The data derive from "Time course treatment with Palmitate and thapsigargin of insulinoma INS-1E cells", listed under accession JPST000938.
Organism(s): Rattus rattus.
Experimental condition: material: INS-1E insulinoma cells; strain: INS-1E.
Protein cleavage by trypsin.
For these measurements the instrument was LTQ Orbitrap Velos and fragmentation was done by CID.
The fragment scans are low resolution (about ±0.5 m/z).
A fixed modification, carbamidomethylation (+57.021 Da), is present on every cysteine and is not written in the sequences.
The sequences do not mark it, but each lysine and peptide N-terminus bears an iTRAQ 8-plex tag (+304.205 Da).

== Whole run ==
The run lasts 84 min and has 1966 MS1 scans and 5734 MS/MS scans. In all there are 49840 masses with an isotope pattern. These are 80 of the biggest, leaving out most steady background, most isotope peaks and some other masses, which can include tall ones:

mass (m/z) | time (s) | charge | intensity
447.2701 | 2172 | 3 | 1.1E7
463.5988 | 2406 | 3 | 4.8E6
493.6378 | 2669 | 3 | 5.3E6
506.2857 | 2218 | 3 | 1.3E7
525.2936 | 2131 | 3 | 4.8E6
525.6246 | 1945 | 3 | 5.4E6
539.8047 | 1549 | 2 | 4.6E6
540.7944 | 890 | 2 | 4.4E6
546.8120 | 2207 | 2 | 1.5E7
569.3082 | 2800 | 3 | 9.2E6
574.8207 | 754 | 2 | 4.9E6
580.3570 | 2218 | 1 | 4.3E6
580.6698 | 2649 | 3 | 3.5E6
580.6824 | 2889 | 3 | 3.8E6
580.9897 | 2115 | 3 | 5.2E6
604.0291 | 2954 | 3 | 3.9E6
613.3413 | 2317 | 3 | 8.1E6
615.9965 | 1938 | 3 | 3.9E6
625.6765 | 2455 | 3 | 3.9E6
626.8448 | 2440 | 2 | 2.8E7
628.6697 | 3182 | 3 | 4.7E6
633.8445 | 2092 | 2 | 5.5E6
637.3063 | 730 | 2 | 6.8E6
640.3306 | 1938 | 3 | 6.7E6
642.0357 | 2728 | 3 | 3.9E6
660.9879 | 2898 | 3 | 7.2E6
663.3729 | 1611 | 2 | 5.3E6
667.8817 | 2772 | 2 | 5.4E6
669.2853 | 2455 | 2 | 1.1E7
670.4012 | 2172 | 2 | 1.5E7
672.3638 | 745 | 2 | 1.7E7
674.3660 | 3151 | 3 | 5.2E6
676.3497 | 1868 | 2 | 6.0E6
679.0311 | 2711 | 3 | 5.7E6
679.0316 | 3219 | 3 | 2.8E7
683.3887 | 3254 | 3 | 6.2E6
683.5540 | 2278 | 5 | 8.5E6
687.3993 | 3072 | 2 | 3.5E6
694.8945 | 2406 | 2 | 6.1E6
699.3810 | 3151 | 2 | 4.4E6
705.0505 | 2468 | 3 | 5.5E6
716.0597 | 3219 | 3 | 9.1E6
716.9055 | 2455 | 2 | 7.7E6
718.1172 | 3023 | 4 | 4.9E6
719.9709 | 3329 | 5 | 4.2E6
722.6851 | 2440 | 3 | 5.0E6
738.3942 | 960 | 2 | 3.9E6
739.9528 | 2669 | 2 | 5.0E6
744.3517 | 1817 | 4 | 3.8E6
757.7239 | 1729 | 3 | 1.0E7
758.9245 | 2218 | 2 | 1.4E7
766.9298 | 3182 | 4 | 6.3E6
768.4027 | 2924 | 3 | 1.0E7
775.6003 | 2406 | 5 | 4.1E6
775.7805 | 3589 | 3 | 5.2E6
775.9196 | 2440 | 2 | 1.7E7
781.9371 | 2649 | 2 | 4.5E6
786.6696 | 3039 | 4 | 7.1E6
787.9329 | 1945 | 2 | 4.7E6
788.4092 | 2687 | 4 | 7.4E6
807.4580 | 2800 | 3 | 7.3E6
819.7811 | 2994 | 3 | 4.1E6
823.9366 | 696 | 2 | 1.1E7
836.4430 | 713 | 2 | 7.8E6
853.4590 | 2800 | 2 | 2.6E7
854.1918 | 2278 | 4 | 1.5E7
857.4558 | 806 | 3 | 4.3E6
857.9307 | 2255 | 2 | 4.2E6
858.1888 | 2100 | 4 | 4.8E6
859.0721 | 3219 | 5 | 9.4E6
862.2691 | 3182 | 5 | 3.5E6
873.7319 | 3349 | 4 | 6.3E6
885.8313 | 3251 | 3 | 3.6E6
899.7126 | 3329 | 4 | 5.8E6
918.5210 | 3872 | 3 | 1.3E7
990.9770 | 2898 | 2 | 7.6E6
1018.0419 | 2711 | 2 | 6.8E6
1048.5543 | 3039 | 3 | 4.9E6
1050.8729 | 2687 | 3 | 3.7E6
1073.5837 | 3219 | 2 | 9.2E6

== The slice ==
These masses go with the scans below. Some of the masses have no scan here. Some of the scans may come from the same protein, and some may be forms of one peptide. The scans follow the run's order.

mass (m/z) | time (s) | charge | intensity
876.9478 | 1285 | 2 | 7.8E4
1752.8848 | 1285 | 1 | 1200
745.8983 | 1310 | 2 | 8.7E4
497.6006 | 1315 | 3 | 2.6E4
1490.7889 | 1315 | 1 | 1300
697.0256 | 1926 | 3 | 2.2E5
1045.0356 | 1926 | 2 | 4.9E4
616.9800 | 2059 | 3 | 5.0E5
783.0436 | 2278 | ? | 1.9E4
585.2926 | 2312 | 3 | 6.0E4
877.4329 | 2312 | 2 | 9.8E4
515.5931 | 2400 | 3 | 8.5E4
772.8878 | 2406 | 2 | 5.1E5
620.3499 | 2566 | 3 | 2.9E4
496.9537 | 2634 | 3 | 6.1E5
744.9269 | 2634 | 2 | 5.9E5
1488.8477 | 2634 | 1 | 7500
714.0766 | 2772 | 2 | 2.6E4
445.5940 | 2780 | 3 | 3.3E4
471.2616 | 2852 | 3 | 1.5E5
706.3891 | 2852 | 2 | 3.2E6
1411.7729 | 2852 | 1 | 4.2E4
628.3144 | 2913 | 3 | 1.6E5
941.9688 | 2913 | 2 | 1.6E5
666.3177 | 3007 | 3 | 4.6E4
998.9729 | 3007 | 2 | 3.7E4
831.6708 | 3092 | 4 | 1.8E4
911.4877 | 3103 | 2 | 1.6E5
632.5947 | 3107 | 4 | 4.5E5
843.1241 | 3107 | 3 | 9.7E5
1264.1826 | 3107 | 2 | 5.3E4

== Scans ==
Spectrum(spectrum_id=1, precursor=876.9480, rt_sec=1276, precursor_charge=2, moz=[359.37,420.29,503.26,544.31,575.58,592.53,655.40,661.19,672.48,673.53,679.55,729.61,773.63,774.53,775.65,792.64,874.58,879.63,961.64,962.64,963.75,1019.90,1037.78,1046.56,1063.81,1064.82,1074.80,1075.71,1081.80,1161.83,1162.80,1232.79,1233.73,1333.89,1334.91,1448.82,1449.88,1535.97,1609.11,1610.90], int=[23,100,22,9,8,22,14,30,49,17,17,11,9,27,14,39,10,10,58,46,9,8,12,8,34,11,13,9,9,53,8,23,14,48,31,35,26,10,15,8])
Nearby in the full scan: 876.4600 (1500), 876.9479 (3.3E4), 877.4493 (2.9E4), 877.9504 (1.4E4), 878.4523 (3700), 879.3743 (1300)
Proposed sequence: DTASLSTTPSESPR [secure]
Peak labels: 359.37 y3 | 420.29 b1 | 575.58 y5 | 592.53 b3 | 655.40 y6-NH3 | 672.48 y6 | 673.53 y6 13C | 679.55 b4 | 773.63 y7 | 774.53 b5-H2O | 775.65 b5-H2O 13C | 792.64 b5 | 874.58 y8 | 879.63 b6 | 961.64 y9 | 1063.81 b8-H2O | 1064.82 b8-H2O 13C | 1074.80 y10 | 1075.71 y10 13C | 1081.80 b8 | 1161.83 y11 | 1162.80 y11 13C | 1232.79 y12 | 1233.73 y12 13C | 1333.89 y13 | 1334.91 y13 13C

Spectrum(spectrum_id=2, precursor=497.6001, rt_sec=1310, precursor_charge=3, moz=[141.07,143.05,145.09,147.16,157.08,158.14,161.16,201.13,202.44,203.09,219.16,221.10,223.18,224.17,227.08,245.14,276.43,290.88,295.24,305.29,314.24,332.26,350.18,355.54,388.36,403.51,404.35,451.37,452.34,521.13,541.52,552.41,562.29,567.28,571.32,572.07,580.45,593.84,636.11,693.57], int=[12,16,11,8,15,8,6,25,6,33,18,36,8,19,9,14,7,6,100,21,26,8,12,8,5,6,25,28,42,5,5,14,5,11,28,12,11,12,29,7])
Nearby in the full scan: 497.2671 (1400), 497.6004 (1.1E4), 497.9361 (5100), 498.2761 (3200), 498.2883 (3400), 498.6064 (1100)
Proposed sequence: FQEKEDS [probable]
Peak labels: 203.09 y2-H2O | 221.10 y2 | 350.18 y3 | 452.34 b1 | 552.41 a2 | 571.32 b4(2+) | 580.45 b2 | 636.11 b5(2+) | 693.57 b6(2+)

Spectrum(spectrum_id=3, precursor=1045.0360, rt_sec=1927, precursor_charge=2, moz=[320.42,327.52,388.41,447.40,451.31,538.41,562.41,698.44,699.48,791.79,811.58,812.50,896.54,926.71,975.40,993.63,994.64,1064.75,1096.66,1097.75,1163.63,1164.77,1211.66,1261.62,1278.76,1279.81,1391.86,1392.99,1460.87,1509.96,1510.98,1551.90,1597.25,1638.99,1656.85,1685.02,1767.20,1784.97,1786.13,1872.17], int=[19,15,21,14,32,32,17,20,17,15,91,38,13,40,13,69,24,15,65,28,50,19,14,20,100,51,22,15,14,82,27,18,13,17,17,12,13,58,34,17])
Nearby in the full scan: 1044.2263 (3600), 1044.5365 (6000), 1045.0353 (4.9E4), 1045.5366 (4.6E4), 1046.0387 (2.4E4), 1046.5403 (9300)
Proposed sequence: TSSPNSDAVDICSK [secure]
Peak labels: 451.31 y1 | 538.41 y2 | 562.41 b3-H2O | 698.44 y3 | 791.79 b5 | 811.58 y4 | 812.50 y4 13C | 926.71 y5 | 993.63 b7 | 994.64 b7 13C | 1064.75 b8 | 1096.66 y7 | 1097.75 y7 13C | 1163.63 b9 | 1164.77 b9 13C | 1211.66 y8 | 1261.62 b10-NH3 | 1278.76 b10 | 1279.81 b10 13C | 1391.86 b11 | 1392.99 b11 13C | 1509.96 y11 | 1510.98 y11 13C | 1551.90 b12 | 1638.99 b13

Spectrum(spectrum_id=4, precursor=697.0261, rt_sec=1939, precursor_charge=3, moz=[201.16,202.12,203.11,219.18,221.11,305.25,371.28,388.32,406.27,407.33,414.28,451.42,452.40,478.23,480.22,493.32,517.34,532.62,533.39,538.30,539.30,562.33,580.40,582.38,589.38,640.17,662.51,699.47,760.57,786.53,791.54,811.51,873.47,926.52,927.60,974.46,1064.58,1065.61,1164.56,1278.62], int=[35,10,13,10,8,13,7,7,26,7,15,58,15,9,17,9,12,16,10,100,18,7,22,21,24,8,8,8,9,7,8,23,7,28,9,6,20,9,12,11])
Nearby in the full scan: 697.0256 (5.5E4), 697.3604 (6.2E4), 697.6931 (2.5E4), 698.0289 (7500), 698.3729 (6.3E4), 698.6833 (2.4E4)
The same neutral mass as scan 3, at another charge and at about the same time. Shared peaks include that scan's b5, b8, b10, y1, y2, y4 and y5.
Proposed sequence: TSSPNSDAVDICSK [secure]
Peak labels: 406.27 b1 | 407.33 b1 13C | 451.42 y1 | 452.40 y1 13C | 493.32 b2 | 532.62 b8(2+) | 538.30 y2 | 539.30 y2 13C | 562.33 b3-H2O | 580.40 b3 | 582.38 b9(2+) | 640.17 b10(2+) | 791.54 b5 | 811.51 y4 | 926.52 y5 | 927.60 y5 13C | 1064.58 b8 | 1065.61 b8 13C | 1278.62 b10

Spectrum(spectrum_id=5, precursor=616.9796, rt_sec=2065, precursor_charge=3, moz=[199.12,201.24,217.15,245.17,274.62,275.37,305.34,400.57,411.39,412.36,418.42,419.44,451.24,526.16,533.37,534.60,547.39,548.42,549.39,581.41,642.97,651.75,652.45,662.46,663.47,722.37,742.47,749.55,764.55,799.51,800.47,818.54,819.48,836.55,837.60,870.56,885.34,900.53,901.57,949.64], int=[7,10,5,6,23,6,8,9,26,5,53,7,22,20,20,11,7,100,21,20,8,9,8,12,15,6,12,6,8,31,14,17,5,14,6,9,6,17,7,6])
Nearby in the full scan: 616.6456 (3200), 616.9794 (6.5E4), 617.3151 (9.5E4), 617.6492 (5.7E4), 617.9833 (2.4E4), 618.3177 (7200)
Proposed sequence: IDESSLTGESDHVR [secure]
Peak labels: 400.57 y7(2+) | 411.39 y3 | 412.36 y3 13C | 418.42 b1 | 419.44 b1 13C | 526.16 b7(2+) | 533.37 b2 | 662.46 b3 or b10(2+) | 742.47 y6 | 749.55 b4 | 799.51 y7 | 800.47 y7 13C | 818.54 b5-H2O | 819.48 b5-H2O 13C | 836.55 b5 | 837.60 b5 13C | 900.53 y8 | 901.57 y8 13C | 949.64 b6

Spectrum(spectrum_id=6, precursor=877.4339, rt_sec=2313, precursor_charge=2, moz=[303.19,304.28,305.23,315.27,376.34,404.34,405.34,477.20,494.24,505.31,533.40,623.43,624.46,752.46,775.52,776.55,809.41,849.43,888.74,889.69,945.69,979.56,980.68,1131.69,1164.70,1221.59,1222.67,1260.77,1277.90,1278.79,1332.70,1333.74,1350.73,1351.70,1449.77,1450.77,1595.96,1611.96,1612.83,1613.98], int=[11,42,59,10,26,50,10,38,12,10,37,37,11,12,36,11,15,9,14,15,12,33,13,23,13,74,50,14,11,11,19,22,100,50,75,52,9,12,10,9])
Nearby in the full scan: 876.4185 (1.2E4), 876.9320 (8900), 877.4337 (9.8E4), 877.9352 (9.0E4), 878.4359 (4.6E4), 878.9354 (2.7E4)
Proposed sequence: VEGGQLGGEEW[Dioxidation]TR [probable]
Peak labels: 376.34 a1 | 404.34 b1 | 405.34 b1 13C | 494.24 y3 | 505.31 a2 | 533.40 b2 | 623.43 y4 | 624.46 y4 13C | 752.46 y5 | 775.52 b5 | 776.55 b5 13C | 809.41 y6 | 849.43 y7-NH3 | 888.74 b6 | 945.69 b7 | 979.56 y8 | 980.68 y8 13C | 1131.69 b9 | 1164.70 y10 | 1221.59 y11 | 1222.67 y11 13C | 1260.77 b10 | 1332.70 y12-H2O | 1333.74 y12-NH3 | 1350.73 y12 | 1351.70 y12 13C

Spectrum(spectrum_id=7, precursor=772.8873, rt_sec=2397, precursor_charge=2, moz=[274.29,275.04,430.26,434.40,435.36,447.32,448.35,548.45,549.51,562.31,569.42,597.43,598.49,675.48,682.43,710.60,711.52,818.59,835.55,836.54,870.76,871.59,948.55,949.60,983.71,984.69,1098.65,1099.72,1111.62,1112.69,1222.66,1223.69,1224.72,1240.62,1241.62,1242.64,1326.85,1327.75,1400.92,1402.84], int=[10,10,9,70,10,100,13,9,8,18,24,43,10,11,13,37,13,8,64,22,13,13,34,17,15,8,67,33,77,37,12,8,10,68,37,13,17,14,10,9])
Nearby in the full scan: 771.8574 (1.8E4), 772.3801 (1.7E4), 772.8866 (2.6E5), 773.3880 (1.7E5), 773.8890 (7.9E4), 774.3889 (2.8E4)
Proposed sequence: EYLCLDNSAR [secure]
Peak labels: 430.26 y4-NH3 | 434.40 b1 | 435.36 b1 13C | 447.32 y4 | 448.35 y4 13C | 562.31 y5 | 569.42 a2 | 597.43 b2 | 598.49 b2 13C | 675.48 y6 | 682.43 a3 | 710.60 b3 | 711.52 b3 13C | 835.55 y7 | 836.54 y7 13C | 948.55 y8 | 949.60 y8 13C | 983.71 b5 | 984.69 b5 13C | 1098.65 b6 | 1099.72 b6 13C | 1111.62 y9 | 1112.69 y9 13C

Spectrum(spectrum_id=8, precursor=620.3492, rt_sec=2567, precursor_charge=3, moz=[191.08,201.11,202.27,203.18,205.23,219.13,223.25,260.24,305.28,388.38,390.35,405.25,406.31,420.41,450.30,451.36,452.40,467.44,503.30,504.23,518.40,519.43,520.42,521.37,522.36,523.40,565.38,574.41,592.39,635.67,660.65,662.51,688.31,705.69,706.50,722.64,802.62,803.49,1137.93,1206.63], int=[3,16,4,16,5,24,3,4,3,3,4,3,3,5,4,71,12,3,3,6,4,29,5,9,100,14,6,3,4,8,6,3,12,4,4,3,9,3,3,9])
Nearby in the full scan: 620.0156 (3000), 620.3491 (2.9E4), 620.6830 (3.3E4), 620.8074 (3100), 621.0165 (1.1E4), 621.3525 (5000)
Proposed sequence: TLPADYGDSLAK [secure]
Peak labels: 406.31 b1 | 451.36 y1 | 452.40 y1 13C | 519.43 b2 | 520.42 b2 13C | 522.36 y2 | 523.40 y2 13C | 635.67 y3 | 660.65 b10-H2O(2+) | 722.64 y4 | 802.62 b5 | 803.49 b5 13C | 1206.63 b9-H2O

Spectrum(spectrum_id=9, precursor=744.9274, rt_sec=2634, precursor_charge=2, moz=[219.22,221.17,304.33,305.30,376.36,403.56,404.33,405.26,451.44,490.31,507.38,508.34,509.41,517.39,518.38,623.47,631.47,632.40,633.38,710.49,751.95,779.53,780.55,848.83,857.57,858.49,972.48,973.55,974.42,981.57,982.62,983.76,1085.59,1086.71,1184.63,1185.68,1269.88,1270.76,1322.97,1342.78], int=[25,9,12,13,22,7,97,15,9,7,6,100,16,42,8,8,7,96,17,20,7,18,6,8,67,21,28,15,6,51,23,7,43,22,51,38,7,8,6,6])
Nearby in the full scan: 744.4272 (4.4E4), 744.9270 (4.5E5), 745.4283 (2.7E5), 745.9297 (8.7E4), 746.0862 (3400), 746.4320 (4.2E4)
Proposed sequence: VIDFSDGK [secure]
Peak labels: 376.36 a1 | 404.33 b1 | 405.26 b1 13C | 451.44 y1 | 490.31 y2-H2O | 508.34 y2 | 509.41 y2 13C | 517.39 b2 | 518.38 b2 13C | 623.47 y3 | 632.40 b3 | 633.38 b3 13C | 710.49 y4 | 779.53 b4 | 780.55 b4 13C | 857.57 y5 | 858.49 y5 13C | 972.48 y6 | 973.55 y6 13C | 981.57 b6 | 982.62 b6 13C | 1085.59 y7 | 1086.71 y7 13C

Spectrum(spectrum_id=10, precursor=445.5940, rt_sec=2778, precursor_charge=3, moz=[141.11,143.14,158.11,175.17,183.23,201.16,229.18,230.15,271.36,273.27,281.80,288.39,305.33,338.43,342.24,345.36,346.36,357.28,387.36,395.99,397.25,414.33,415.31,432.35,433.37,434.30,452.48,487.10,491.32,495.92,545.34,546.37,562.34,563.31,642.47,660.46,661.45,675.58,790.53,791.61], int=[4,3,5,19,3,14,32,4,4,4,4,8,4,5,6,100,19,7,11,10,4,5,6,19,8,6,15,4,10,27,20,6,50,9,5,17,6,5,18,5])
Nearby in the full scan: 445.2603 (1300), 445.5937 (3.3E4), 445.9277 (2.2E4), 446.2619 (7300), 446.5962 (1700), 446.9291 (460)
Proposed sequence: EGALDLSGLR [probable]
Peak labels: 175.17 y1 | 273.27 y5(2+) | 288.39 y2 | 345.36 y3 | 387.36 y7(2+) | 395.99 b5(2+) | 415.31 y4-NH3 | 432.35 y4 | 452.48 b6(2+) | 491.32 b2 | 495.92 b7(2+) | 545.34 y5 | 546.37 y5 13C | 562.34 b3 | 563.31 b3 13C | 642.47 y6-H2O | 660.46 y6 | 661.45 y6 13C | 675.58 b4 | 790.53 b5 | 791.61 b5 13C

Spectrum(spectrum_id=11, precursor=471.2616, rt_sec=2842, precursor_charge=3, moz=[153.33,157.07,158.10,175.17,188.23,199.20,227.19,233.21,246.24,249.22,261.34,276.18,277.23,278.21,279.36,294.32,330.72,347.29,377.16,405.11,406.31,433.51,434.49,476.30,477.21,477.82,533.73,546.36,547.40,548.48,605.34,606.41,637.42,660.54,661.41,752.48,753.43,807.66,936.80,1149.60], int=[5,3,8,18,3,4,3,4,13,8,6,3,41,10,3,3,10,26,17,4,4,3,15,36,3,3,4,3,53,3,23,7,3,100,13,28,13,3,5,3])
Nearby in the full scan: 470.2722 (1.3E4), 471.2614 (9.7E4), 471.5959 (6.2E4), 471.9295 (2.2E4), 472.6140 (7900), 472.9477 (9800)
Proposed sequence: ELIFEETAR [secure]
Peak labels: 158.10 y1-NH3 | 175.17 y1 | 246.24 y2 | 294.32 y5-H2O(2+) | 330.72 b3(2+) | 347.29 y3 | 377.16 y6(2+) | 406.31 a1 | 433.51 y7(2+) | 434.49 b1 | 476.30 y4 | 477.21 y4 13C | 547.40 b2 | 548.48 b2 13C | 605.34 y5 | 606.41 y5 13C | 660.54 b3 | 661.41 b3 13C | 752.48 y6 | 753.43 y6 13C | 807.66 b4 | 936.80 b5

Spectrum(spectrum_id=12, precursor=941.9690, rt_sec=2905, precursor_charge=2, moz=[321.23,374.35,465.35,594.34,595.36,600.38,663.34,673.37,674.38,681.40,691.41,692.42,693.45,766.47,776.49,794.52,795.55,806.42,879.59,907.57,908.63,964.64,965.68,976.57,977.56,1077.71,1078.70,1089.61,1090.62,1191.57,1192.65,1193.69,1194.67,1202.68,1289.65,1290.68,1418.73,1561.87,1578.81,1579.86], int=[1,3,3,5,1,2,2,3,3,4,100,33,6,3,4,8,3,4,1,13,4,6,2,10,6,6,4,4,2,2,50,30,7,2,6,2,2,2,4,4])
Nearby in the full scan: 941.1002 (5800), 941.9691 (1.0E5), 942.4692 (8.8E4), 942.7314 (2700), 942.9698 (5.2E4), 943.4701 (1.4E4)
Proposed sequence: CESLLGLDPATCSR [secure]
Peak labels: 465.35 b1 | 663.34 b3-H2O | 673.37 y6-H2O | 674.38 y6-NH3 | 681.40 b3 | 691.41 y6 | 692.42 y6 13C | 766.47 a4 | 776.49 b4-H2O | 794.52 b4 | 795.55 b4 13C | 806.42 y7 | 879.59 a5 | 907.57 b5 | 908.63 b5 13C | 964.64 b6 | 965.68 b6 13C | 976.57 y9 | 977.56 y9 13C | 1077.71 b7 | 1078.70 b7 13C | 1089.61 y10 | 1090.62 y10 13C | 1192.65 b8 | 1193.69 b8 13C | 1202.68 y11 | 1418.73 y13

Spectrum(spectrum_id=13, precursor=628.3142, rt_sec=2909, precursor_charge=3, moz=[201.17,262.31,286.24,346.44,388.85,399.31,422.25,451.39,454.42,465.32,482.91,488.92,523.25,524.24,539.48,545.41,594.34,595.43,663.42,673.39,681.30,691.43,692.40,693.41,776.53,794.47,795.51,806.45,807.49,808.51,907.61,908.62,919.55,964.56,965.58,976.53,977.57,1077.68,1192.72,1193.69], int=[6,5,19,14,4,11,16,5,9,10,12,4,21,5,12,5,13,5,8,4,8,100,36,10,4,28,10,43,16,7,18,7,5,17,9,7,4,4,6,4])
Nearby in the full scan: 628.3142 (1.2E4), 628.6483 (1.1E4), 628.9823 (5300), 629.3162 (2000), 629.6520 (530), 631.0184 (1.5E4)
The same neutral mass as scan 12, at another charge and at about the same time. The peaks in common include that scan's b4, b5, b6, b7, b8, y6, y7 and y9.
Proposed sequence: CESLLGLDPATCSR [secure]
Peak labels: 346.44 y6(2+) | 422.25 y3 | 451.39 y8-H2O(2+) | 454.42 b5(2+) | 465.32 b1 | 482.91 b6(2+) | 488.92 y9(2+) | 523.25 y4 | 524.24 y4 13C | 539.48 b7(2+) | 545.41 y10(2+) | 594.34 y5 or b2 | 663.42 b3-H2O | 673.39 y6-H2O | 681.30 b3 | 691.43 y6 | 692.40 y6 13C | 776.53 b4-H2O | 794.47 b4 | 795.51 b4 13C | 806.45 y7 | 807.49 y7 13C | 907.61 b5 | 908.62 b5 13C | 919.55 y8 | 964.56 b6 | 965.58 b6 13C | 976.53 y9 | 977.57 y9 13C | 1077.68 b7 | 1192.72 b8 | 1193.69 b8 13C

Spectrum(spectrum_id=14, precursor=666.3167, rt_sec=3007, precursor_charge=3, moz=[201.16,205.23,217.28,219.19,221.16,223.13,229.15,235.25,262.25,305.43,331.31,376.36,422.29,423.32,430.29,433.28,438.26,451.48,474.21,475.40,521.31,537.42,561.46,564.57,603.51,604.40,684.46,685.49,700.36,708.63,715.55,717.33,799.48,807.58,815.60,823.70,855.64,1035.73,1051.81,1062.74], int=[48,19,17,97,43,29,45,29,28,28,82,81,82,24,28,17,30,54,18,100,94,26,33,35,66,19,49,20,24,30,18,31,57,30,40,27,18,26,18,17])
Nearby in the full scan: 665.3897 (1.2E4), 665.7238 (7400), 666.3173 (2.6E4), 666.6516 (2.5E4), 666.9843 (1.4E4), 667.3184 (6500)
Proposed sequence: AVQGM[Dioxidation]LDFDYVCSR [probable]
Peak labels: 262.25 y2 | 376.36 b1 | 422.29 y3 | 423.32 y3 13C | 474.21 y7(2+) | 475.40 b2 | 521.31 y4 | 603.51 b3 | 604.40 b3 13C | 684.46 y5 | 685.49 y5 13C | 799.48 y6

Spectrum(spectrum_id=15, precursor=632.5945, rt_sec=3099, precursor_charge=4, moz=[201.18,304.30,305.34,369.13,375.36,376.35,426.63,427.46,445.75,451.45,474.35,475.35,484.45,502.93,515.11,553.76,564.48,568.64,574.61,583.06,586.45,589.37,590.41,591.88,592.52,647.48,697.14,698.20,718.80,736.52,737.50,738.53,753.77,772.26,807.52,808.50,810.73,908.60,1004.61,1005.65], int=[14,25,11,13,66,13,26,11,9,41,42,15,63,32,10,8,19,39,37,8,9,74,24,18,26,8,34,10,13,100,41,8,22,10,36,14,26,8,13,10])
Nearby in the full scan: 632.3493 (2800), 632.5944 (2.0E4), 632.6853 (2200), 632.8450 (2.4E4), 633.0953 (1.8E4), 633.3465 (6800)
Proposed sequence: KDDPLTNLNTAFDVAER [secure]
Peak labels: 304.30 y2 | 375.36 y3 | 376.35 y3 13C | 474.35 y4 | 475.35 y4 13C | 484.45 b3(2+) | 568.64 y10(2+) | 589.37 y5 | 590.41 y5 13C | 697.14 b7(2+) | 736.52 y6 | 737.50 y6 13C | 753.77 b8(2+) | 807.52 y7 | 808.50 y7 13C | 810.73 b9(2+) | 908.60 y8 | 1004.61 y9-H2O | 1005.65 y9-H2O 13C

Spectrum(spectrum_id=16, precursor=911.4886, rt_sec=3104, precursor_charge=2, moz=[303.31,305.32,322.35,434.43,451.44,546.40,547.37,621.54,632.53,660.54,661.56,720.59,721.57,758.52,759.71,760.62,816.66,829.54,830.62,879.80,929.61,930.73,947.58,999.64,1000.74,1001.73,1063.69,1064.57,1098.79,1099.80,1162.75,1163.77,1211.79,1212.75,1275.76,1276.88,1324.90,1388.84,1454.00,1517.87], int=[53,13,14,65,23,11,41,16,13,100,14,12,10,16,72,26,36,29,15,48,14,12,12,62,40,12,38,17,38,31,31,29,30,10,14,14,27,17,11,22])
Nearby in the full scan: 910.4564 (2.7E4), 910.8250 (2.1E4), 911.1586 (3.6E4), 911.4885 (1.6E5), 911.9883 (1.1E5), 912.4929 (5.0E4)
Proposed sequence: ELLVGLAM[Oxidation]ENEAGR [secure]
Peak labels: 303.31 y3 | 434.43 b1 | 546.40 y5 | 547.37 b2 | 632.53 a3 | 660.54 b3 | 661.56 b3 13C | 759.71 b4 | 760.62 b4 13C | 816.66 b5 | 929.61 b6 | 1063.69 y10 | 1064.57 y10 13C | 1162.75 y11 | 1163.77 y11 13C | 1275.76 y12 | 1276.88 b9 | 1388.84 y13

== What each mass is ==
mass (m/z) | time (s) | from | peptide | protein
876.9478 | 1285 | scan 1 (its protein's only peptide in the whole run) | DTASLSTTPSESPR | Gphn (rests on one peptide)
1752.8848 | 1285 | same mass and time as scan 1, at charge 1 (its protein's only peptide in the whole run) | DTASLSTTPSESPR | Gphn (rests on one peptide)
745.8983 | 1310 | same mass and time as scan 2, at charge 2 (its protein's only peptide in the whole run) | FQEKEDS | Polr1h (rests on one peptide)
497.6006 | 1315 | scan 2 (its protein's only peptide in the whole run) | FQEKEDS | Polr1h (rests on one peptide)
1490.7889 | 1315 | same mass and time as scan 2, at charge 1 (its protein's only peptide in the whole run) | FQEKEDS | Polr1h (rests on one peptide)
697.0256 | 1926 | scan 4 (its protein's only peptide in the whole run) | TSSPNSDAVDICSK | Heatr3 (rests on one peptide)
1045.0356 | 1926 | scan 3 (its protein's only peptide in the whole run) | TSSPNSDAVDICSK | Heatr3 (rests on one peptide)
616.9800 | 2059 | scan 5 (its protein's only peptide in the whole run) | IDESSLTGESDHVR | Atp2b3 (rests on one peptide)
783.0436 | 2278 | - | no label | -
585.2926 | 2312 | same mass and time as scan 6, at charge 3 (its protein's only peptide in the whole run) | VEGGQLGGEEW[Dioxidation]TR | Shc1 (rests on one peptide)
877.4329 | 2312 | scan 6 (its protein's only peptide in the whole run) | VEGGQLGGEEW[Dioxidation]TR | Shc1 (rests on one peptide)
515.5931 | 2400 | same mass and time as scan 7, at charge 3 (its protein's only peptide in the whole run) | EYLCLDNSAR | Cemip2 (rests on one peptide)
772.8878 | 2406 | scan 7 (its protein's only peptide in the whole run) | EYLCLDNSAR | Cemip2 (rests on one peptide)
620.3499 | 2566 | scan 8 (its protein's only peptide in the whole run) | TLPADYGDSLAK | Ubp1 (rests on one peptide)
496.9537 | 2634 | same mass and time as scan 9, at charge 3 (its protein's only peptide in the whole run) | VIDFSDGK | Ig-like domain-containing protein (A0ABK0LXE8) (rests on one peptide)
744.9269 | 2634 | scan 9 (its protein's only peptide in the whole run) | VIDFSDGK | Ig-like domain-containing protein (A0ABK0LXE8) (rests on one peptide)
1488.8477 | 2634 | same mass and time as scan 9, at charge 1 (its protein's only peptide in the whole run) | VIDFSDGK | Ig-like domain-containing protein (A0ABK0LXE8) (rests on one peptide)
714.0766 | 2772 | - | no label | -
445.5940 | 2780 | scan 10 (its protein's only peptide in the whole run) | EGALDLSGLR | Pck2 (rests on one peptide)
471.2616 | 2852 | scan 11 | ELIFEETAR | Mapk1
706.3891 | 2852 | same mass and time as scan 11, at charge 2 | ELIFEETAR | Mapk1
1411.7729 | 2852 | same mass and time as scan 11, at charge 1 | ELIFEETAR | Mapk1
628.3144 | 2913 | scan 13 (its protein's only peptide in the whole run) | CESLLGLDPATCSR | Fam91a1 (rests on one peptide)
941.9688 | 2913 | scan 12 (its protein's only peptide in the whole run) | CESLLGLDPATCSR | Fam91a1 (rests on one peptide)
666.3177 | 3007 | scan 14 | AVQGM[Dioxidation]LDFDYVCSR | Acly
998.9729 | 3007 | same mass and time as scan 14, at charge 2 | AVQGM[Dioxidation]LDFDYVCSR | Acly
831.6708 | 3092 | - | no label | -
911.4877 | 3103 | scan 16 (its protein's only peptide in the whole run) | ELLVGLAM[Oxidation]ENEAGR | Ahsa2 (rests on one peptide)
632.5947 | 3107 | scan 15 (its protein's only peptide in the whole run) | KDDPLTNLNTAFDVAER | Actn1 (rests on one peptide)
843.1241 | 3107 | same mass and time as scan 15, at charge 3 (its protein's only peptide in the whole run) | KDDPLTNLNTAFDVAER | Actn1 (rests on one peptide)
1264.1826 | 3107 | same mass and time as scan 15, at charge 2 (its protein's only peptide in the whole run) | KDDPLTNLNTAFDVAER | Actn1 (rests on one peptide)